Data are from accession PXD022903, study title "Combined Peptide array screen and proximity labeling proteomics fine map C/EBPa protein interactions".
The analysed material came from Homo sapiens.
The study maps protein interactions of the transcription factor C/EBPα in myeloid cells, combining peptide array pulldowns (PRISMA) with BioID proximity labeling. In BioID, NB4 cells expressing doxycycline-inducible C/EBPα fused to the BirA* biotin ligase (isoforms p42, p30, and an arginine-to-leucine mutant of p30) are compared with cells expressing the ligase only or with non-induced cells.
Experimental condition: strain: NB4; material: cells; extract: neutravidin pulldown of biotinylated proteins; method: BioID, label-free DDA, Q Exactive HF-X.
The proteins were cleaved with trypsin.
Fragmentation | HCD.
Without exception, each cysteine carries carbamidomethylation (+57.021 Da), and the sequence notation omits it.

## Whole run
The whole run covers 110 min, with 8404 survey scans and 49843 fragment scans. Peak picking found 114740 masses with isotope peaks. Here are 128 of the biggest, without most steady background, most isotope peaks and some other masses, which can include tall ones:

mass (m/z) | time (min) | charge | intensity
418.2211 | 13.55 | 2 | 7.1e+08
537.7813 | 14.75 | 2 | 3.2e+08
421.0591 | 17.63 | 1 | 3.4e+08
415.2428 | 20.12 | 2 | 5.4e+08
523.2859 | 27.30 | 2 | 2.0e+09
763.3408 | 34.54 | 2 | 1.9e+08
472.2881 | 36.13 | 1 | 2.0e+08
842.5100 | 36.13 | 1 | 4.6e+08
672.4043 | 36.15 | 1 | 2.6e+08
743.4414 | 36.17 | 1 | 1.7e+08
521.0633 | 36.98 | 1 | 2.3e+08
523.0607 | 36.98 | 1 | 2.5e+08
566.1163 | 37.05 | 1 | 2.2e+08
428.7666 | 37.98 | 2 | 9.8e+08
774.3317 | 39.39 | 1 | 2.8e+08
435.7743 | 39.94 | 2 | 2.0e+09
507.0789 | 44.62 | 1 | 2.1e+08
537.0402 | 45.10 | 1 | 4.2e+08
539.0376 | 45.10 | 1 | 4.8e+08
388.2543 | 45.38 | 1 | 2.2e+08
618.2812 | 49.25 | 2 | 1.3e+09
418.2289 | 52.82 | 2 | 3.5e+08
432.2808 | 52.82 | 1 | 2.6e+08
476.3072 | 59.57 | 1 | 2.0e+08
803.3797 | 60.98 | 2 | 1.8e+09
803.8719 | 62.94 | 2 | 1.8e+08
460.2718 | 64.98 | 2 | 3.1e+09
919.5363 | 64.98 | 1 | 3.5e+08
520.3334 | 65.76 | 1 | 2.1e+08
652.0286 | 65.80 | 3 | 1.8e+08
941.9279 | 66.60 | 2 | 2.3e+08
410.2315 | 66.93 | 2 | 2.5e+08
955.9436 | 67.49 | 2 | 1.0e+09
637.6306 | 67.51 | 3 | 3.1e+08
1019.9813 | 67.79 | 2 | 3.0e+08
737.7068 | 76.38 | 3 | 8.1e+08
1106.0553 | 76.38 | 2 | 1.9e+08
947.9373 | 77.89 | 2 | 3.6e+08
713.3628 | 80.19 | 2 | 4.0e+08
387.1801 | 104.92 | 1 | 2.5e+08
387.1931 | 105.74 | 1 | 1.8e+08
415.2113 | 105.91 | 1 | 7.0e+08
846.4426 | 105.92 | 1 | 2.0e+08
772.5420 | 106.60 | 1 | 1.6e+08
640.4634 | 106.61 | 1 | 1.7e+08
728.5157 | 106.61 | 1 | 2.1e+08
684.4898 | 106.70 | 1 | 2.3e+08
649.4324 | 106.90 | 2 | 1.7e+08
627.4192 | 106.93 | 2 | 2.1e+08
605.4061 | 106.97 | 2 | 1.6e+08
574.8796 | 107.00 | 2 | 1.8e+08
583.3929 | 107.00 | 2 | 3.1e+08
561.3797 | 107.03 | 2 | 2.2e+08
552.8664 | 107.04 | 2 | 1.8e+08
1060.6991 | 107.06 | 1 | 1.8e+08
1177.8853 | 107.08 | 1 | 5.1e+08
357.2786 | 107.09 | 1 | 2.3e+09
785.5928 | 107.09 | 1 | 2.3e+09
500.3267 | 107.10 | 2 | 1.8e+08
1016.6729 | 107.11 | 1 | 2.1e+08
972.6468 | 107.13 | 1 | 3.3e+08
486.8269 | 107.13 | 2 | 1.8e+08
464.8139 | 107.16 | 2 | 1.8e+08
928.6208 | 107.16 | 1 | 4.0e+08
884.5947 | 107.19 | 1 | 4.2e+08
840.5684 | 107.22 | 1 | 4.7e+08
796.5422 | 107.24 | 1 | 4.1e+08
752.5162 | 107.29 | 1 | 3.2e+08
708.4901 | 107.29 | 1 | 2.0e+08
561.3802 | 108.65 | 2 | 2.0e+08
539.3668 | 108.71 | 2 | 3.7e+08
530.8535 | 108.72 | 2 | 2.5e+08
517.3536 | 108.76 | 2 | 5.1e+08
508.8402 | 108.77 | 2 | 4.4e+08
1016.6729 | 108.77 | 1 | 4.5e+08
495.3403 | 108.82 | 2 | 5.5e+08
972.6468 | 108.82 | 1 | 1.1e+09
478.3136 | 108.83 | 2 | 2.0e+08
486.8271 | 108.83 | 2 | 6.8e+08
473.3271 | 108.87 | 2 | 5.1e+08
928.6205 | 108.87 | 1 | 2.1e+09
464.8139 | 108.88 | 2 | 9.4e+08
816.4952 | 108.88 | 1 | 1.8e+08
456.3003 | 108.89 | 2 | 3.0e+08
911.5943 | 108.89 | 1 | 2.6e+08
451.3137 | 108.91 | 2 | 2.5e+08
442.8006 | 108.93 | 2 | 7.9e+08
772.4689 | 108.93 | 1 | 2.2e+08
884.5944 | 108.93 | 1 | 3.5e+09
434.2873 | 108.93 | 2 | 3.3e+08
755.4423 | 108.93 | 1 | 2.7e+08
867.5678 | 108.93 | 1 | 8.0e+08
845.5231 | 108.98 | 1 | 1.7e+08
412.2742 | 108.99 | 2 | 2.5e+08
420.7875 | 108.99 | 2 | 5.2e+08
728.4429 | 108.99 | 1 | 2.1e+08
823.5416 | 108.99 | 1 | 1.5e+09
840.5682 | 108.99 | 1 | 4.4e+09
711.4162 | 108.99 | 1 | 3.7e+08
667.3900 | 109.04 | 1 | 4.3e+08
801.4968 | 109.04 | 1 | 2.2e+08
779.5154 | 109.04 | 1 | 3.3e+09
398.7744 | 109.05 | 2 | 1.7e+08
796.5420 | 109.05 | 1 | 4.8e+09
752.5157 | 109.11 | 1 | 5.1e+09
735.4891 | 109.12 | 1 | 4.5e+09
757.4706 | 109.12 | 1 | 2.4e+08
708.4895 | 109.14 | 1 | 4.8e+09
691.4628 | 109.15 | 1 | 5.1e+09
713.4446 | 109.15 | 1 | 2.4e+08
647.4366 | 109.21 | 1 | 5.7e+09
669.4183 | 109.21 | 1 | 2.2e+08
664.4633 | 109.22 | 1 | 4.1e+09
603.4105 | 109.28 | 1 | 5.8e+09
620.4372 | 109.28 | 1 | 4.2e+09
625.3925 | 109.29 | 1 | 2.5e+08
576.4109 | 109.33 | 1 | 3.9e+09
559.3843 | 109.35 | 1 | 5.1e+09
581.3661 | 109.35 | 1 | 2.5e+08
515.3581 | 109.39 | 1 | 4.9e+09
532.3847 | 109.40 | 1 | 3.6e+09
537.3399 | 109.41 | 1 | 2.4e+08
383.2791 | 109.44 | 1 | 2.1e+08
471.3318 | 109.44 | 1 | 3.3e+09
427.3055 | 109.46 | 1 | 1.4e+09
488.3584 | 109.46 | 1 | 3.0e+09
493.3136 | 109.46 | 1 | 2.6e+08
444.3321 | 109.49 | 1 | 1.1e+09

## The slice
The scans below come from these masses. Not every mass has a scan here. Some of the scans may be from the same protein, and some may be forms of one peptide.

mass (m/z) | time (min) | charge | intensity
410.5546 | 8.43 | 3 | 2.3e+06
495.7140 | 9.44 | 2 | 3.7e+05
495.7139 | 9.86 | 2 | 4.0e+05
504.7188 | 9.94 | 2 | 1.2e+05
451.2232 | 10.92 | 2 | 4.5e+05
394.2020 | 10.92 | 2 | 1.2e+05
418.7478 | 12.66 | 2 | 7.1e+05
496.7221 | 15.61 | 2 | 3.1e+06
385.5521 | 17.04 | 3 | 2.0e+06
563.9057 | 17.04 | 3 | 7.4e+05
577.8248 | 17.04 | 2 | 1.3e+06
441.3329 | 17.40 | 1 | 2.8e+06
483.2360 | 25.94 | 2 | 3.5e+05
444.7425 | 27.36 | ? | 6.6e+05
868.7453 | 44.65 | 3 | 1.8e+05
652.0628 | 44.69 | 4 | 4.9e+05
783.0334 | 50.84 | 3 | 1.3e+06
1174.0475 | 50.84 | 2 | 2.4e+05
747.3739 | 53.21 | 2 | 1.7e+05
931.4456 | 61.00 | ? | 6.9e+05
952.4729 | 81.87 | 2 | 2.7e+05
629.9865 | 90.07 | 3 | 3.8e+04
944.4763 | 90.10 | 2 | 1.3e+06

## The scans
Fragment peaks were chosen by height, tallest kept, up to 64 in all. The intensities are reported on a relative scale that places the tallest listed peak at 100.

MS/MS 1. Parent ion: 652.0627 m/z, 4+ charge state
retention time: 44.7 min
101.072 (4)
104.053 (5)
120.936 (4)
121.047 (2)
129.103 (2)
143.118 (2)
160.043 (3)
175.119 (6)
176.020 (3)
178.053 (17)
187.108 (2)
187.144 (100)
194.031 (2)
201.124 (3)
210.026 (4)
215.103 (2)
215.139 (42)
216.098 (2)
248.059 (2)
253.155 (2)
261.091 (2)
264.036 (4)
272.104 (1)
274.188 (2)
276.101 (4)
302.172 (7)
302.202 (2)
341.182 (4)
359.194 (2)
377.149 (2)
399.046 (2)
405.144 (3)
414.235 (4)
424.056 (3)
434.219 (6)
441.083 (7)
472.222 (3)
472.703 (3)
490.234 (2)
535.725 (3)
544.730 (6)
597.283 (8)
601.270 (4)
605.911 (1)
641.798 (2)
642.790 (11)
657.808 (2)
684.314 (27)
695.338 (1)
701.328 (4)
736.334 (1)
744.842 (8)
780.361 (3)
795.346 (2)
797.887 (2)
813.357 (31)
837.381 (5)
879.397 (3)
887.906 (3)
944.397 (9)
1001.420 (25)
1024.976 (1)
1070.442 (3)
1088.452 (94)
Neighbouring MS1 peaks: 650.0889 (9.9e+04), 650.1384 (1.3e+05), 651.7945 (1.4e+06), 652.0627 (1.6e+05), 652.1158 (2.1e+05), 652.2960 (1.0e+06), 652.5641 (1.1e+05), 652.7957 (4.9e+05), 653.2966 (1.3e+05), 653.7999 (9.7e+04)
Fragment ions:
- 657.808: y11²⁺
- 701.328: y12²⁺
- 744.842: y13²⁺
- 780.361: y14²⁺
- 837.381: y15²⁺
- 887.906: y16²⁺
- 215.103: b2
- 129.103: y1-H2O
- 736.334: y13-NH3²⁺
- 879.397: y16-NH3²⁺
- 187.108: a2
- 101.072: immonium Q
- 104.053: immonium M
Interpretation: VDLTQSSVTNASSGNDHLNMEKEK at M+1 [90%]
Source protein: Probable JmjC domain-containing histone demethylation protein 2C (JMJD1C, Q15652)

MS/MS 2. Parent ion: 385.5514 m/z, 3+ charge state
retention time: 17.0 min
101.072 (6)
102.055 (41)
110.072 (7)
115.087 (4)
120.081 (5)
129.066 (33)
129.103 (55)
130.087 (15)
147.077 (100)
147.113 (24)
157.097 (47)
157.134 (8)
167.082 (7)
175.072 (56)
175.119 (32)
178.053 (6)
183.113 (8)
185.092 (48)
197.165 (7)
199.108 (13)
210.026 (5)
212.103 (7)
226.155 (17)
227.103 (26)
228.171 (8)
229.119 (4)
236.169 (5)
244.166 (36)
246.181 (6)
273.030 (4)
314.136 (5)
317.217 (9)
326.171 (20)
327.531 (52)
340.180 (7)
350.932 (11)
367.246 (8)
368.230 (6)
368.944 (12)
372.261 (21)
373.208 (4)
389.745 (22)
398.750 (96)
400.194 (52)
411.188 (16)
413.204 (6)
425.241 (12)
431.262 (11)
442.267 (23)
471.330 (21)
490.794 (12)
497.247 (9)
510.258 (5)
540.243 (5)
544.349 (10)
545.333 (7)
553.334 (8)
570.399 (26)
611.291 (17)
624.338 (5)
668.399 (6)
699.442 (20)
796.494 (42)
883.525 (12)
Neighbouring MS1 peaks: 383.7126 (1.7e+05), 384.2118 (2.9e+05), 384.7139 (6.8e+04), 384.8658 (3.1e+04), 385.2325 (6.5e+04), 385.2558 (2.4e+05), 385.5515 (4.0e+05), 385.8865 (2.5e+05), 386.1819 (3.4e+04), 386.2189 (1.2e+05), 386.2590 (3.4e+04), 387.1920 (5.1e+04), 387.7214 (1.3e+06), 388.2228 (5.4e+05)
Fragment ions:
- 147.113: y1
- 244.166: y2
- 372.261: y3
- 471.330: y4
- 236.169: y4²⁺
- 570.399: y5
- 699.442: y6
- 796.494: y7
- 398.750: y7²⁺
- 883.525: y8
- 442.267: y8²⁺
- 490.794: y9²⁺
- 327.531: y9³⁺
- 175.072: b2
- 129.103: y1-H2O
- 130.087: y1-NH3
- 226.155: y2-H2O
- 389.745: y7-H2O²⁺
- 147.077: a2
- 157.097: internal SP-CO
- 167.082: internal SP-H2O
- 185.092: internal SP
- 199.108: internal PE-CO
- 227.103: internal PE
- 228.171: internal VK
- 229.119: internal EV
- 314.136: internal SPE
- 326.171: internal PEV
- 411.188: internal PSPE
- 413.204: internal SPEV
- 425.241: internal PEVV
- 510.258: internal PSPEV
- 553.334: internal PEVVK
- 102.055: immonium E
Interpretation: SSPSPEVVKPK [99%]
Source protein: Probable JmjC domain-containing histone demethylation protein 2C (JMJD1C, Q15652)

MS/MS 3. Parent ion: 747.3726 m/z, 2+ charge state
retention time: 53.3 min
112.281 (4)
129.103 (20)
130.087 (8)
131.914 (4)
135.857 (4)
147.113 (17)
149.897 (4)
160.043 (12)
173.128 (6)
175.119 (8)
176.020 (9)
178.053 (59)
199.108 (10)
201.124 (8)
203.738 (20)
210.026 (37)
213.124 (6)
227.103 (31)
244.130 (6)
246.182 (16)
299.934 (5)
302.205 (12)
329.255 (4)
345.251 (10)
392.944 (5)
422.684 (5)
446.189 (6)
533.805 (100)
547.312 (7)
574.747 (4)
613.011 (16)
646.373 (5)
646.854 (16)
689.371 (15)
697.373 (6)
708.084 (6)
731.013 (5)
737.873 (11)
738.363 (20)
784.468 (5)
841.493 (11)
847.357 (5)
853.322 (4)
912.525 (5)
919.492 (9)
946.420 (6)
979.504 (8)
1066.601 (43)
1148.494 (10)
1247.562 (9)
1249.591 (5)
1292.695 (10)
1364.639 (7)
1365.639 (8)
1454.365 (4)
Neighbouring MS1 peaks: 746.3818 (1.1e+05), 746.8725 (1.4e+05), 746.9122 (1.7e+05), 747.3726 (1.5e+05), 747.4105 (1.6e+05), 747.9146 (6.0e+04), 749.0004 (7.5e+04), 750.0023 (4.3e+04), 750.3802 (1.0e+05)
Fragment ions:
- 147.113: y1
- 246.182: y2
- 345.251: y3
- 547.312: y5
- 646.373: y6
- 919.492: y8
- 1364.639: y12
- 244.130: b2
- 446.189: b4
- 847.357: b7
- 946.420: b8
- 1148.494: b10
- 574.747: b10²⁺
- 1247.562: b11
- 129.103: y1-H2O
- 130.087: y1-NH3
- 227.103: b2-NH3
- 737.873: precursor-H2O²⁺
- 738.363: precursor-NH3²⁺
- 1365.639: y12 13C
Interpretation: KDSDQSWVSDVVK at M+1 [99%]
Source protein: Probable JmjC domain-containing histone demethylation protein 2C (JMJD1C, Q15652)

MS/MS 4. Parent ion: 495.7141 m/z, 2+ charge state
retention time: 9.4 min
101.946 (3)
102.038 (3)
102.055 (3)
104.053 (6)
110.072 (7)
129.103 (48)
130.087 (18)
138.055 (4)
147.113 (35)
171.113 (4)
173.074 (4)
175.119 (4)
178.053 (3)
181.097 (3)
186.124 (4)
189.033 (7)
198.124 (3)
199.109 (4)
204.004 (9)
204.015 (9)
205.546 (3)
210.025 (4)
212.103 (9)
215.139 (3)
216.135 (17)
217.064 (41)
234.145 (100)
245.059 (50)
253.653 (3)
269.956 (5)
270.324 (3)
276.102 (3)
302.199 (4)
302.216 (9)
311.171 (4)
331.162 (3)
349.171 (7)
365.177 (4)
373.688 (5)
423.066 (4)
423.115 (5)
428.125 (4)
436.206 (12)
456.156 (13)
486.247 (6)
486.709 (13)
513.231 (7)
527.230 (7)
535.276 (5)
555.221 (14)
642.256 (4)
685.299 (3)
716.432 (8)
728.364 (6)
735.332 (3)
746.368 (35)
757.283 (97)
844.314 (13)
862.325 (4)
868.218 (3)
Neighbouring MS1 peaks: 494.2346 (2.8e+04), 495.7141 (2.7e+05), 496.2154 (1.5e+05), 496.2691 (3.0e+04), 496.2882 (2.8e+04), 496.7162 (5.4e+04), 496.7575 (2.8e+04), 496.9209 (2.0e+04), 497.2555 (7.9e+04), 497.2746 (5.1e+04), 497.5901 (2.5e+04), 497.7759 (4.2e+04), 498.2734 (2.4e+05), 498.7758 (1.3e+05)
Fragment ions:
- 147.113: y1
- 234.145: y2
- 349.171: y3
- 436.206: y4
- 535.276: y5
- 746.368: y7
- 373.688: y7²⁺
- 245.059: b2
- 456.156: b4
- 555.221: b5
- 642.256: b6
- 757.283: b7
- 844.314: b8
- 129.103: y1-H2O
- 130.087: y1-NH3
- 216.135: y2-H2O
- 331.162: y3-H2O
- 728.364: y7-H2O
- 365.177: y7-NH3²⁺
- 217.064: a2
- 527.230: a5
- 486.709: precursor-H2O²⁺
- 212.103: internal PN
- 311.171: internal PNV
- 513.231: internal PNVSD
- 104.053: immonium M
Interpretation: M[Oxidation]D[Dehydrated]PNVSDSK [90%]
Source protein: Probable JmjC domain-containing histone demethylation protein 2C (JMJD1C, Q15652)

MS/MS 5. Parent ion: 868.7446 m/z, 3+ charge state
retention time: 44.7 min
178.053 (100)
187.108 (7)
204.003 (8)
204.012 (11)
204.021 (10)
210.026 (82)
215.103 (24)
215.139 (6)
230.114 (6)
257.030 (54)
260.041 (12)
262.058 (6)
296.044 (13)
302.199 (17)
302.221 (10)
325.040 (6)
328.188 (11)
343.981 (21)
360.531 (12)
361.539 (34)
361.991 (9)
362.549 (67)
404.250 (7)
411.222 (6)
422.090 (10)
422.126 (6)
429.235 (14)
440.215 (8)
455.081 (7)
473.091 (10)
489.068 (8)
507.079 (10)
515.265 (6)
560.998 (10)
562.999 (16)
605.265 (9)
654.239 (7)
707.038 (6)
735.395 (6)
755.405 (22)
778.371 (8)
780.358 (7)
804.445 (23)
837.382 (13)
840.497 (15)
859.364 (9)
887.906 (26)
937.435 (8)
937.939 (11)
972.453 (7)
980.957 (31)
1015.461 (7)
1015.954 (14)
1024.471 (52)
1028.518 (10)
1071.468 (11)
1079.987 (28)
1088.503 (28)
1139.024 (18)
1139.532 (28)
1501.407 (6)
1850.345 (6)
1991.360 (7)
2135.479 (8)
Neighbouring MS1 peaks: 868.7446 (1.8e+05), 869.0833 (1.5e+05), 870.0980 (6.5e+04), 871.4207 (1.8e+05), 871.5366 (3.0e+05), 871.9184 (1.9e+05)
Fragment ions:
- 404.250: y3
- 778.371: y6
- 1028.518: y8
- 780.358: y14²⁺
- 837.382: y15²⁺
- 887.906: y16²⁺
- 937.435: y17²⁺
- 980.957: y18²⁺
- 1024.471: y19²⁺
- 1088.503: y20²⁺
- 1139.024: y21²⁺
- 215.103: b2
- 328.188: b3
- 429.235: b4
- 1015.461: y19-H2O²⁺
- 1015.954: y19-NH3²⁺
- 1079.987: y20-NH3²⁺
- 411.222: b4-H2O
- 187.108: a2
- 937.939: y17²⁺ 13C
- 1139.532: y21²⁺ 13C
Interpretation: VDLTQSSVTNASSGNDHLNMEKEK [99%]
Source protein: Probable JmjC domain-containing histone demethylation protein 2C (JMJD1C, Q15652)

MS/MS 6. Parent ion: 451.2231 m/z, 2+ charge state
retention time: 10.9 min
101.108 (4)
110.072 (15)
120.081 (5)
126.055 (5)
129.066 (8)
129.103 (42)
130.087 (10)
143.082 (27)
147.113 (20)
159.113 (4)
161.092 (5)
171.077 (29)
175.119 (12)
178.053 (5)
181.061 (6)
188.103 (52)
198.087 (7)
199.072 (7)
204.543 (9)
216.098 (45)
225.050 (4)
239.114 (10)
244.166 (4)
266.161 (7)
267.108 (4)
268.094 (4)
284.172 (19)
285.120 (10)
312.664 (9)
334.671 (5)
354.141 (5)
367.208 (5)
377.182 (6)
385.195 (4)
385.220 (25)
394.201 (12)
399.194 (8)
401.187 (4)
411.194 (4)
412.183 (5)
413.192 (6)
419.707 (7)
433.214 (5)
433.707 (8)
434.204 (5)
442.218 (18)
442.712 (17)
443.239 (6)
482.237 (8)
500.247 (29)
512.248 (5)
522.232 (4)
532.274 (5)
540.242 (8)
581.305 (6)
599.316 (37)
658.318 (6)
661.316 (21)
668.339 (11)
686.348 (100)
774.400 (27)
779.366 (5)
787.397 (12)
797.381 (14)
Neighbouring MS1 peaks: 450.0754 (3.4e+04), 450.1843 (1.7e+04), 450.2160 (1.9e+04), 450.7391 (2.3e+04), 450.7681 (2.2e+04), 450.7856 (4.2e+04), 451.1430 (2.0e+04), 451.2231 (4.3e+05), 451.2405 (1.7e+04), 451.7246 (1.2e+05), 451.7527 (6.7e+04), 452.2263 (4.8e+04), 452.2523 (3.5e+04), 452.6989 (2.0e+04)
Fragment ions:
- 147.113: y1
- 284.172: y2
- 385.220: y3
- 500.247: y4
- 599.316: y5
- 686.348: y6
- 787.397: y7
- 394.201: y7²⁺
- 216.098: b2
- 129.103: y1-H2O
- 130.087: y1-NH3
- 266.161: y2-H2O
- 367.208: y3-H2O
- 482.237: y4-H2O
- 581.305: y5-H2O
- 668.339: y6-H2O
- 334.671: y6-H2O²⁺
- 385.195: y7-H2O²⁺
- 198.087: b2-H2O
- 199.072: b2-NH3
- 285.120: b3-H2O
- 188.103: a2
- 442.218: precursor-H2O²⁺
- 442.712: precursor-NH3²⁺
- 239.114: internal TH
- 354.141: internal DTH
- 101.108: immonium K
- 110.072: immonium H
Interpretation: NTSVDTHK [99%]
Source protein: Probable JmjC domain-containing histone demethylation protein 2C (JMJD1C, Q15652)

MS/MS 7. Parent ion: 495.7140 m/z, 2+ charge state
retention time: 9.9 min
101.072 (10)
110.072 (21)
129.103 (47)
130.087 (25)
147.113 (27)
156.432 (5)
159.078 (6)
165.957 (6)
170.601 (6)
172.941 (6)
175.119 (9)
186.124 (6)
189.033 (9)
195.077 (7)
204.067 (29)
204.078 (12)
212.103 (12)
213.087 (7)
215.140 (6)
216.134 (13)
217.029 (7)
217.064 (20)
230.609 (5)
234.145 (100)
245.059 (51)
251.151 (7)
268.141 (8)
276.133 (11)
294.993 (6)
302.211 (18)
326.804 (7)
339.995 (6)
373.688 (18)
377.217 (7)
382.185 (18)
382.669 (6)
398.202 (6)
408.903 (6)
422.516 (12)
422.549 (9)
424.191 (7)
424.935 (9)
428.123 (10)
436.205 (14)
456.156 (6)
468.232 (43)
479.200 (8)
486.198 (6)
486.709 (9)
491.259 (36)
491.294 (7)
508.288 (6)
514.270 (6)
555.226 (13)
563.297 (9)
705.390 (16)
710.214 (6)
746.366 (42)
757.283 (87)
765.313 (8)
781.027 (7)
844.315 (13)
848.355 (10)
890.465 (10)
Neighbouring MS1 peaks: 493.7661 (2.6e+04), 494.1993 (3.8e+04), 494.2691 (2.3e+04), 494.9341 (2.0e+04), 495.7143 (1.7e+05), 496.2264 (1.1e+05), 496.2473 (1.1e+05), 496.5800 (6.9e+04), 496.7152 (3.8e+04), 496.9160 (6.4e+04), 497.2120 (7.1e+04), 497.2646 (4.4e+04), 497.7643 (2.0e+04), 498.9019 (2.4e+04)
The same precursor as scan 4. The peaks in common include scan 4's b5, b7, b8, y1, y2, y4, y7 and y7²⁺.
Fragment ions:
- 147.113: y1
- 234.145: y2
- 436.205: y4
- 268.141: y5²⁺
- 746.366: y7
- 373.688: y7²⁺
- 245.059: b2
- 456.156: b4
- 555.226: b5
- 757.283: b7
- 844.315: b8
- 129.103: y1-H2O
- 130.087: y1-NH3
- 216.134: y2-H2O
- 217.064: a2
- 486.709: precursor-H2O²⁺
- 195.077: internal D[Dehydrated]P
- 212.103: internal PN
- 398.202: internal PNVS
Interpretation: M[Oxidation]D[Dehydrated]PNVSDSK [90%]
Source protein: Probable JmjC domain-containing histone demethylation protein 2C (JMJD1C, Q15652)

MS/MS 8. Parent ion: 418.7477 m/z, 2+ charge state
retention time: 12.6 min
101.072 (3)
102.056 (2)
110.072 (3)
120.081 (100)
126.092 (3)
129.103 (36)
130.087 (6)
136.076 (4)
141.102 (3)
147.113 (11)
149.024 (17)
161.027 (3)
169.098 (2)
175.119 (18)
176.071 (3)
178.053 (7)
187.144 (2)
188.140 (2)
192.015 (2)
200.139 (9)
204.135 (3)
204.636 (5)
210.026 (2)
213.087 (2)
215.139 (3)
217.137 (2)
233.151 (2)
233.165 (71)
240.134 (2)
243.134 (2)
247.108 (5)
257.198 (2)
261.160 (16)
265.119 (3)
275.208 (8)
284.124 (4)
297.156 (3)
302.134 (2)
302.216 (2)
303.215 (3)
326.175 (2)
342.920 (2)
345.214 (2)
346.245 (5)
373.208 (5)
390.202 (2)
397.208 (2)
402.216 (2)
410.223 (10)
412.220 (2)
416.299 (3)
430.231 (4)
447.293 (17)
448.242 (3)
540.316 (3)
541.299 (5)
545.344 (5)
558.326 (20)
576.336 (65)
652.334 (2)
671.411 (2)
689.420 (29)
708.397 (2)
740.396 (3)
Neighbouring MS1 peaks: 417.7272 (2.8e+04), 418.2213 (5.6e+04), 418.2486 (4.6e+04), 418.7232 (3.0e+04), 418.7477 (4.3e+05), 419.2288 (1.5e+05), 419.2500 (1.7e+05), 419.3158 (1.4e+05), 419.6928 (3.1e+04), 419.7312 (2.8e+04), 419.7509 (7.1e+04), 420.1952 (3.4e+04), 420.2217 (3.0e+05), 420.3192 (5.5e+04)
Fragment ions:
- 147.113: y1
- 275.208: y2
- 346.245: y3
- 447.293: y4
- 576.336: y5
- 689.420: y6
- 345.214: y6²⁺
- 261.160: b2
- 390.202: b3
- 129.103: y1-H2O
- 130.087: y1-NH3
- 257.198: y2-H2O
- 558.326: y5-H2O
- 671.411: y6-H2O
- 233.165: a2
- 200.139: internal AK
- 215.139: internal LE-CO
- 243.134: internal LE
- 284.124: internal ETA-H2O
- 302.134: internal ETA
- 430.231: internal ETAK
- 102.056: immonium E
- 120.081: immonium F
Interpretation: FLETAKK [99%]
Source protein: Probable JmjC domain-containing histone demethylation protein 2C (JMJD1C, Q15652)

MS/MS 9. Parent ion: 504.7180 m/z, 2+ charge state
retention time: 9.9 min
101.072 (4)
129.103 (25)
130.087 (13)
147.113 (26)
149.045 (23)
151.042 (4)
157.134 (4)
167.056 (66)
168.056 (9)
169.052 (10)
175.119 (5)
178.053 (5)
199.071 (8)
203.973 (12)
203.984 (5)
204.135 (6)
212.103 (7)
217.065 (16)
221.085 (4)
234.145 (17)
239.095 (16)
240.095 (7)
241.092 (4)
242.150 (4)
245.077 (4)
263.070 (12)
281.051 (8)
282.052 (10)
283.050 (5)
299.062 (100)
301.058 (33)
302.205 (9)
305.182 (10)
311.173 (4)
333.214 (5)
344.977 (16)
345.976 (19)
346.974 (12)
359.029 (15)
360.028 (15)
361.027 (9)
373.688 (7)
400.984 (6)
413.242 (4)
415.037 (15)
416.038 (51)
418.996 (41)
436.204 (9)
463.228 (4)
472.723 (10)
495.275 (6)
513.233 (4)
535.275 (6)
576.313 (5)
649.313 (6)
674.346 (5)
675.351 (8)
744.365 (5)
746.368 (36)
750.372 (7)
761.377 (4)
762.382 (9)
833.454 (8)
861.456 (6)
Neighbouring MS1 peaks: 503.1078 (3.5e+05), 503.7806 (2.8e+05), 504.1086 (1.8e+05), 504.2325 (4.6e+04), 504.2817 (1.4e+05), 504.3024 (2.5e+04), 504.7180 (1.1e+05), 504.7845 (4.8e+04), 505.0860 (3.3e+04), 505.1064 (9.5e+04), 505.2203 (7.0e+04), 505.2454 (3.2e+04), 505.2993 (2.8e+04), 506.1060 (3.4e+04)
Relative to scan 4, the neutral mass is about 18.01 Da heavier. Shared peaks include scan 4's y1, y2, y4, y5, y7 and y7²⁺. Shifted by that mass: that scan's b2 to 263.070.
Fragment ions:
- 147.113: y1
- 234.145: y2
- 436.204: y4
- 535.275: y5
- 649.313: y6
- 746.368: y7
- 373.688: y7²⁺
- 263.070: b2
- 129.103: y1-H2O
- 130.087: y1-NH3
- 199.071: b2-CH4SO
- 472.723: precursor-CH4SO²⁺
Interpretation: M[Oxidation]DPNVSDSK [99%]
Source protein: Probable JmjC domain-containing histone demethylation protein 2C (JMJD1C, Q15652)

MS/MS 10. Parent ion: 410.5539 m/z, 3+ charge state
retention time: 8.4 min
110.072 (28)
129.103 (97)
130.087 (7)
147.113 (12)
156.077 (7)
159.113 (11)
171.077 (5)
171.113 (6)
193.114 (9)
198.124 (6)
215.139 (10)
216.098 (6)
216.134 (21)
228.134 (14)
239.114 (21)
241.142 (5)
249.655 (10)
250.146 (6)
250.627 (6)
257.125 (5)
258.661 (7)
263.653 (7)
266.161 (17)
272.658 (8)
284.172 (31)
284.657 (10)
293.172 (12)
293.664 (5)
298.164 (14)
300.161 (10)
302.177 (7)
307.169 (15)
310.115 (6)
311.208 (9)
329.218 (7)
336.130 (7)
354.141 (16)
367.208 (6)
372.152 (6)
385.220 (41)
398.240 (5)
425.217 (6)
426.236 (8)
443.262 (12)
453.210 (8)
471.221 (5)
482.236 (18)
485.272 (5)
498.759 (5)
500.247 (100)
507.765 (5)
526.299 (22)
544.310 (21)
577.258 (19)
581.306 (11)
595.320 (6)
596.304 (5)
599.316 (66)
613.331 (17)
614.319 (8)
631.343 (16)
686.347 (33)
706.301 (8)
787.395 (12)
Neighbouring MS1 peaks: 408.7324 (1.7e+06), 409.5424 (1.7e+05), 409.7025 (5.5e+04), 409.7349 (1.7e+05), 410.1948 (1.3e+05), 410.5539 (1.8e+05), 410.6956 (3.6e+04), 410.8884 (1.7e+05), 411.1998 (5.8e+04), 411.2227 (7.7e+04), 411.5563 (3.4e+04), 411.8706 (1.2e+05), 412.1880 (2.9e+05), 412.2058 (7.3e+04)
Against scan 6, this peptide measures about 328.21 Da heavier. Recurring here: that scan's y1, y2, y3, y4, y5, y6 and y7. Moved by the same mass: that scan's b2 to 544.310 (b5 here).
Fragment ions:
- 147.113: y1
- 284.172: y2
- 385.220: y3
- 193.114: y3²⁺
- 500.247: y4
- 250.627: y4²⁺
- 599.316: y5
- 300.161: y5²⁺
- 686.347: y6
- 787.395: y7
- 507.765: y9²⁺
- 216.134: b2
- 329.218: b3
- 443.262: b4
- 544.310: b5
- 272.658: b5²⁺
- 631.343: b6
- 129.103: y1-H2O
- 130.087: y1-NH3
- 266.161: y2-H2O
- 367.208: y3-H2O
- 482.236: y4-H2O
- 581.306: y5-H2O
- 498.759: y9-H2O²⁺
- 198.124: b2-H2O
- 311.208: b3-H2O
- 426.236: b4-NH3
- 526.299: b5-H2O
- 263.653: b5-H2O²⁺
- 613.331: b6-H2O
- 614.319: b6-NH3
- 307.169: b6-H2O²⁺
- 216.098: internal NT
- 228.134: internal LN
- 239.114: internal TH
- 336.130: internal DTH-H2O
- 354.141: internal DTH
- 453.210: internal VDTH
- 110.072: immonium H
Interpretation: SKLNTSVDTHK [99%]
Source protein: Probable JmjC domain-containing histone demethylation protein 2C (JMJD1C, Q15652)

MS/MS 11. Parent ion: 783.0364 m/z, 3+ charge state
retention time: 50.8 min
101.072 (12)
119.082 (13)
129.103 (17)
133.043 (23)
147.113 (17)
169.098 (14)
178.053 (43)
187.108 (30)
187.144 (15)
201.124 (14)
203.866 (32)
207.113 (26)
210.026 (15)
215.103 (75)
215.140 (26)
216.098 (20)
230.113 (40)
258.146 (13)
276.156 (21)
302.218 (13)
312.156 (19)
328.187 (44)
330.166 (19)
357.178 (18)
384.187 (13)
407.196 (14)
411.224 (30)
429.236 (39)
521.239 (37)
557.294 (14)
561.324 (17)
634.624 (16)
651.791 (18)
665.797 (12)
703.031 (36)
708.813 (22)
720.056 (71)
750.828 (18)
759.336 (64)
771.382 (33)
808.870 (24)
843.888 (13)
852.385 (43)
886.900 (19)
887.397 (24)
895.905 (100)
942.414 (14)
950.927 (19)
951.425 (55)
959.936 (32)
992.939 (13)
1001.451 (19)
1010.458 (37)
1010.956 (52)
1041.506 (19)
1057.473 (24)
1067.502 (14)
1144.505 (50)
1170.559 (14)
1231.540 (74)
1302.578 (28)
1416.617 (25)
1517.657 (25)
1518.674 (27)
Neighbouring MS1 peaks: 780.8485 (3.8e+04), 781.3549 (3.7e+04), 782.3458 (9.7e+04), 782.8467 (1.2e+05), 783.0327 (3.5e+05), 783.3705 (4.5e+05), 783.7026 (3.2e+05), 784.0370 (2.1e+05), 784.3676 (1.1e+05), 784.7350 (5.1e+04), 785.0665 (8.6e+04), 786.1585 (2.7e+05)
Compared with scan 5, this peptide measures about 257.12 Da lighter. The peaks in common include that scan's b2, b3 and b4. Moved by the same mass, divided by the ion's charge: scan 5's y6 to 521.239 (y4 here), y8 to 771.382 (y6 here), y14²⁺ to 651.791 (y12²⁺ here), y15²⁺ to 708.813 (y13²⁺ here), y16²⁺ to 759.336 (y14²⁺ here).
Fragment ions:
- 147.113: y1
- 276.156: y2
- 407.196: y3
- 521.239: y4
- 771.382: y6
- 1057.473: y9
- 1144.505: y10
- 1231.540: y11
- 1302.578: y12
- 651.791: y12²⁺
- 1416.617: y13
- 708.813: y13²⁺
- 1517.657: y14
- 759.336: y14²⁺
- 808.870: y15²⁺
- 852.385: y16²⁺
- 895.905: y17²⁺
- 959.936: y18²⁺
- 1010.458: y19²⁺
- 215.103: b2
- 328.187: b3
- 429.236: b4
- 557.294: b5
- 129.103: y1-H2O
- 258.146: y2-H2O
- 750.828: y14-NH3²⁺
- 886.900: y17-H2O²⁺
- 887.397: y17-NH3²⁺
- 950.927: y18-H2O²⁺
- 951.425: y18-NH3²⁺
- 1001.451: y19-H2O²⁺
- 411.224: b4-H2O
- 187.108: a2
- 187.144: internal LT-CO
- 201.124: internal VT
- 215.140: internal LT
- 216.098: internal QS
- 230.113: internal TQ
- 312.156: internal DLT-H2O
- 330.166: internal DLT
- 101.072: immonium Q
- 1010.956: y19²⁺ 13C
Interpretation: VDLTQSSVTNASSGNDHLNMEK [99%]
Source protein: Probable JmjC domain-containing histone demethylation protein 2C (JMJD1C, Q15652)

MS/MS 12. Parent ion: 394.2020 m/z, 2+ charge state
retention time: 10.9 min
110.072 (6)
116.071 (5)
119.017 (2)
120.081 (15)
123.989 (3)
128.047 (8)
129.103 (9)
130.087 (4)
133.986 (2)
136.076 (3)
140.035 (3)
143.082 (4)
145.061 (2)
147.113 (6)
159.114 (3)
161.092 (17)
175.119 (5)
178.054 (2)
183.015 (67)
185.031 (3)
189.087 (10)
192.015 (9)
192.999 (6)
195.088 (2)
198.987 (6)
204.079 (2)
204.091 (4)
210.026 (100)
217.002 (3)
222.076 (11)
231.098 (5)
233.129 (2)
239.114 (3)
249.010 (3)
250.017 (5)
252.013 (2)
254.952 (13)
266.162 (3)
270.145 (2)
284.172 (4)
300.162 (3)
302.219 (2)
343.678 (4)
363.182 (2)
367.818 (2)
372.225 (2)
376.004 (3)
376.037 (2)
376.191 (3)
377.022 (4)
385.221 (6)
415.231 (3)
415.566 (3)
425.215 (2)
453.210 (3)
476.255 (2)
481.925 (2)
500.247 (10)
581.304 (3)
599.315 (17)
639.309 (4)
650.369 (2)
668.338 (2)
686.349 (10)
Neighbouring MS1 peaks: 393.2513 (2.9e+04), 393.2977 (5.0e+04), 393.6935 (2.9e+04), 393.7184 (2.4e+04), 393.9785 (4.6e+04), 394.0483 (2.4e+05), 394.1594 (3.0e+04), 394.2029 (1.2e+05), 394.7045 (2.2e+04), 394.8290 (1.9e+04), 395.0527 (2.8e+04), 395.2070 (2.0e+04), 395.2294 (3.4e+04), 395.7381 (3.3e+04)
Relative to scan 6, the neutral mass is about 114.04 Da lighter. Shared peaks include that scan's y1, y2, y3, y4, y5 and y6.
Fragment ions:
- 147.113: y1
- 284.172: y2
- 385.221: y3
- 500.247: y4
- 599.315: y5
- 300.162: y5²⁺
- 686.349: y6
- 343.678: y6²⁺
- 189.087: b2
- 129.103: y1-H2O
- 130.087: y1-NH3
- 266.162: y2-H2O
- 581.304: y5-H2O
- 668.338: y6-H2O
- 270.145: b3-H2O
- 161.092: a2
- 453.210: internal VDTH
- 110.072: immonium H
Interpretation: TSVDTHK [99%]
Source protein: Probable JmjC domain-containing histone demethylation protein 2C (JMJD1C, Q15652)

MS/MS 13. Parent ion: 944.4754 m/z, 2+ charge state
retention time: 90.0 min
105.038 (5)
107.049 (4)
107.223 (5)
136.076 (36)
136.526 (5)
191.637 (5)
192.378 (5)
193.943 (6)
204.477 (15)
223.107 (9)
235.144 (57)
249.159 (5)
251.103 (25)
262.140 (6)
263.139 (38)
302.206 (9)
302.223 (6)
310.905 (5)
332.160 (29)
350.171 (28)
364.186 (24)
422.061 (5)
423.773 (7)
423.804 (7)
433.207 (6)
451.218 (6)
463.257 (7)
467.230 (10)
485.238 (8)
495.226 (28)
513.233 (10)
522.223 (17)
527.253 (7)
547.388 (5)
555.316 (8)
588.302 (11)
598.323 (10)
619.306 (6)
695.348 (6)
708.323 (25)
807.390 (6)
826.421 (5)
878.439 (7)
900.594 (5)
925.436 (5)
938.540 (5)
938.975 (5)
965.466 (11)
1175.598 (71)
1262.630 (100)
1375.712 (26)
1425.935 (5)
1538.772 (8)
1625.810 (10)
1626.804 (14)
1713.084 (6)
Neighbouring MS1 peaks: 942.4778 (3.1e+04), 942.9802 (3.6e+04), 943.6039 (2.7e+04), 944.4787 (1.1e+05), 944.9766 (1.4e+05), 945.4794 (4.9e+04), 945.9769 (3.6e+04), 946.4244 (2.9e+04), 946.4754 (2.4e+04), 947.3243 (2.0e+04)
Fragment ions:
- 262.140: y2
- 522.223: y4
- 708.323: y6
- 807.390: y7
- 965.466: y9
- 1175.598: y11
- 588.302: y11²⁺
- 1262.630: y12
- 1375.712: y13
- 1538.772: y14
- 1625.810: y15
- 263.139: b2
- 350.171: b3
- 513.233: b4
- 1626.804: b15
- 332.160: b3-H2O
- 495.226: b4-H2O
- 235.144: a2
- 485.238: a4
- 223.107: internal SY-CO
- 251.103: internal SY
- 364.186: internal SYI
- 451.218: internal SYIS
- 463.257: internal VSYI
- 555.316: internal PLSAVS
- 136.076: immonium Y
Interpretation: YVSYISPLSAVSVMEDK [99%]
Source protein: Probable JmjC domain-containing histone demethylation protein 2C (JMJD1C, Q15652)

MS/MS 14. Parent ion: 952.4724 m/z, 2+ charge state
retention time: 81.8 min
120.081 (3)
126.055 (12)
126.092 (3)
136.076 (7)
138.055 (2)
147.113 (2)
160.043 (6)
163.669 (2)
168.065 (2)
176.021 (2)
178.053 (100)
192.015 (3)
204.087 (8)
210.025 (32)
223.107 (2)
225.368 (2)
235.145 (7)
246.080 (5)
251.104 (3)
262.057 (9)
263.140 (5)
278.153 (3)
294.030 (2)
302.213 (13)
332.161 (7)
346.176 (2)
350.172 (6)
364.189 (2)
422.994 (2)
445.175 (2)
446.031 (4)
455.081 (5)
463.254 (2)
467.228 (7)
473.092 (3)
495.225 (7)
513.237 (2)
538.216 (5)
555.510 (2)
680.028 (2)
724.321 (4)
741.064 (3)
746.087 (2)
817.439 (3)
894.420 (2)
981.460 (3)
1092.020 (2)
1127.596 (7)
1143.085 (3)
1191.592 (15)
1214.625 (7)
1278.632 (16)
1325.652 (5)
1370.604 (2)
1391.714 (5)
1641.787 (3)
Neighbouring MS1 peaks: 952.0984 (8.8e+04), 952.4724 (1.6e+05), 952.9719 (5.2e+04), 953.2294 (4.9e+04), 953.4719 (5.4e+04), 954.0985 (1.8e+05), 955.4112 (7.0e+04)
Compared with scan 13, this peptide measures about 15.99 Da heavier. The peaks in common include that scan's b2, b3 and b4. Moved by the same mass: scan 13's y4 to 538.216, y6 to 724.321, y9 to 981.460, y11 to 1191.592, y12 to 1278.632.
Fragment ions:
- 147.113: y1
- 538.216: y4
- 724.321: y6
- 894.420: y8
- 981.460: y9
- 1191.592: y11
- 1278.632: y12
- 1391.714: y13
- 1641.787: y15
- 263.140: b2
- 350.172: b3
- 513.237: b4
- 1127.596: y11-CH4SO
- 1214.625: y12-CH4SO
- 332.161: b3-H2O
- 495.225: b4-H2O
- 235.145: a2
- 346.176: internal SYI-H2O
- 364.189: internal SYI
- 463.254: internal VSYI
- 136.076: immonium Y
Interpretation: YVSYISPLSAVSVM[Oxidation]EDK [99%]
Source protein: Probable JmjC domain-containing histone demethylation protein 2C (JMJD1C, Q15652)

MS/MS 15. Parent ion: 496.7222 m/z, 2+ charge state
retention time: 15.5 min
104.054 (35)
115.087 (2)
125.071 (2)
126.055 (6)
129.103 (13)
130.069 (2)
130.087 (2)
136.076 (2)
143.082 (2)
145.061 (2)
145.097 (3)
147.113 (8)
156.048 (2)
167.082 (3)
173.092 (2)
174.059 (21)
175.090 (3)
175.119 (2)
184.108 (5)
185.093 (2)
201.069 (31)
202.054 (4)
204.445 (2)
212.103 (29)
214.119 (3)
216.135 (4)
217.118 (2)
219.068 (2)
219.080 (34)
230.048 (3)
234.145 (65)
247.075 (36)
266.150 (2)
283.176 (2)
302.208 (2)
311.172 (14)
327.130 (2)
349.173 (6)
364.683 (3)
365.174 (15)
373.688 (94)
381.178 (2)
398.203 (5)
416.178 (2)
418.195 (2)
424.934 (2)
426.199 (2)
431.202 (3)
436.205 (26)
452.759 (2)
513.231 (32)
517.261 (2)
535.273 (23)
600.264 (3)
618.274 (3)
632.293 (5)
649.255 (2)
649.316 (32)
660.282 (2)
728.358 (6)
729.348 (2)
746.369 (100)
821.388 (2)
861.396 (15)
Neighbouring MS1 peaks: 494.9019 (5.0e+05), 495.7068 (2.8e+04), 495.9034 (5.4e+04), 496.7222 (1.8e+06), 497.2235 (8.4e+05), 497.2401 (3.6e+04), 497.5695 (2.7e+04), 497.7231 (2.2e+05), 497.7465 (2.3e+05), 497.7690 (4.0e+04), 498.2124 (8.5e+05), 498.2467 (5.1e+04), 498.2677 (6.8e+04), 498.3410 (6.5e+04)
Relative to scan 9, this peptide measures about 15.99 Da lighter. The peaks in common include that scan's y1, y2, y4, y5, y6, y7 and y7²⁺. Shifted by that mass: that scan's b2 to 247.075.
Fragment ions:
- 147.113: y1
- 234.145: y2
- 349.173: y3
- 436.205: y4
- 535.273: y5
- 649.316: y6
- 746.369: y7
- 373.688: y7²⁺
- 861.396: y8
- 431.202: y8²⁺
- 247.075: b2
- 129.103: y1-H2O
- 130.087: y1-NH3
- 216.135: y2-H2O
- 217.118: y2-NH3
- 418.195: y4-H2O
- 517.261: y5-H2O
- 632.293: y6-NH3
- 728.358: y7-H2O
- 729.348: y7-NH3
- 364.683: y7-H2O²⁺
- 365.174: y7-NH3²⁺
- 219.080: a2
- 184.108: internal PN-CO
- 212.103: internal PN
- 214.119: internal NV
- 311.172: internal PNV
- 327.130: internal DPN
- 398.203: internal PNVS
- 416.178: internal NVSD
- 426.199: internal DPNV
- 513.231: internal PNVSD
- 600.264: internal PNVSDS
- 104.054: immonium M
Interpretation: MDPNVSDSK [99%]
Source protein: Probable JmjC domain-containing histone demethylation protein 2C (JMJD1C, Q15652)

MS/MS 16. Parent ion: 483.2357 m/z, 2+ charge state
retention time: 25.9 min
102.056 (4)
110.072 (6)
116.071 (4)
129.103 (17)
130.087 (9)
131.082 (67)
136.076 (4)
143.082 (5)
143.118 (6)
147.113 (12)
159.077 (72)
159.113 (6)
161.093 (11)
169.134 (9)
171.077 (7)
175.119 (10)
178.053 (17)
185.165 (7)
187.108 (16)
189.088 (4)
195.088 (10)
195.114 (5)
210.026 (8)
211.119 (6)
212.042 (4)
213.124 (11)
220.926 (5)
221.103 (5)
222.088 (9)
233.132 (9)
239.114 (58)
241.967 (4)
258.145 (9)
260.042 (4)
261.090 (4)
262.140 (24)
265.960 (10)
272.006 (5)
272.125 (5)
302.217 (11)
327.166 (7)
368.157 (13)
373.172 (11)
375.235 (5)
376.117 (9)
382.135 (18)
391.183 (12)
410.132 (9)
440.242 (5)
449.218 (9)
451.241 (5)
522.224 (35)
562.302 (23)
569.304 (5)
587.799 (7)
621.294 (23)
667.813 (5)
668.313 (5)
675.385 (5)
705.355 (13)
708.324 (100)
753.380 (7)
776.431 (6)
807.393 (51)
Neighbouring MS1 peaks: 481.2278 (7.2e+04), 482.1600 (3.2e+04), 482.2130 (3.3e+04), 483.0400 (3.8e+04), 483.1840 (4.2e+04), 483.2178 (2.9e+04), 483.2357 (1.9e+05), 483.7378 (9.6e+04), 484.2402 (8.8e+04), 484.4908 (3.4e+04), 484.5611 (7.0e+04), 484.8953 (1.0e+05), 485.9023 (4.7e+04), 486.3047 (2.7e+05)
Compared with scan 13, this peptide measures about 922.48 Da lighter. Shared peaks include that scan's y2, y4, y6 and y7.
Fragment ions:
- 147.113: y1
- 262.140: y2
- 391.183: y3
- 522.224: y4
- 621.294: y5
- 708.324: y6
- 807.393: y7
- 159.077: b2
- 258.145: b3
- 129.103: y1-H2O
- 130.087: y1-NH3
- 373.172: y3-H2O
- 327.166: b4-H2O
- 131.082: a2
- 159.113: internal VS-CO
- 187.108: internal VS
- 261.090: internal ME
- 376.117: internal MED
- 102.056: immonium E
Interpretation: SAVSVMEDK [99%]
Source protein: Probable JmjC domain-containing histone demethylation protein 2C (JMJD1C, Q15652)

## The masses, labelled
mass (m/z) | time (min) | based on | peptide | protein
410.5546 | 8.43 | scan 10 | SKLNTSVDTHK | JMJD1C
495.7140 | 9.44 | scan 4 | M[Oxidation]D[Dehydrated]PNVSDSK | JMJD1C
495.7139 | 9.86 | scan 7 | M[Oxidation]D[Dehydrated]PNVSDSK | JMJD1C
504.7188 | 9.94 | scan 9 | M[Oxidation]DPNVSDSK | JMJD1C
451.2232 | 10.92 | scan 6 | NTSVDTHK | JMJD1C
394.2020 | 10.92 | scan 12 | TSVDTHK | JMJD1C
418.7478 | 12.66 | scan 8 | FLETAKK | JMJD1C
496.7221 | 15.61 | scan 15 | MDPNVSDSK | JMJD1C
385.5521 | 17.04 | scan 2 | SSPSPEVVKPK | JMJD1C
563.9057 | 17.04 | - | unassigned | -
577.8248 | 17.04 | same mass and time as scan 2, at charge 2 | SSPSPEVVKPK | JMJD1C
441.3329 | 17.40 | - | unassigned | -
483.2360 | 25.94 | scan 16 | SAVSVMEDK | JMJD1C
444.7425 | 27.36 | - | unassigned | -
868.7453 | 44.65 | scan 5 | VDLTQSSVTNASSGNDHLNMEKEK | JMJD1C
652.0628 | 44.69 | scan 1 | VDLTQSSVTNASSGNDHLNMEKEK at M+1 | JMJD1C
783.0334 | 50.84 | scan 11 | VDLTQSSVTNASSGNDHLNMEK | JMJD1C
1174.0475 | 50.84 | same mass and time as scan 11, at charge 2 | VDLTQSSVTNASSGNDHLNMEK | JMJD1C
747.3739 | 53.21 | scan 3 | KDSDQSWVSDVVK at M+1 | JMJD1C
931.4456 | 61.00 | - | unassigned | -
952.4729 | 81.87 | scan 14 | YVSYISPLSAVSVM[Oxidation]EDK | JMJD1C
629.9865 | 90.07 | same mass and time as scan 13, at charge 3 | YVSYISPLSAVSVMEDK | JMJD1C
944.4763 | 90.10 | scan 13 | YVSYISPLSAVSVMEDK | JMJD1C

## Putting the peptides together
- Scans 1, 2, 3, 4, 5, 6, 7, 8, 9, 10, 11, 12, 13, 14, 15 and 16: 11 peptides of Probable JmjC domain-containing histone demethylation protein 2C (JMJD1C, Q15652). These scans cover residues 537-545, 553-612, 625-635 and 638-648 of its 2540 residues.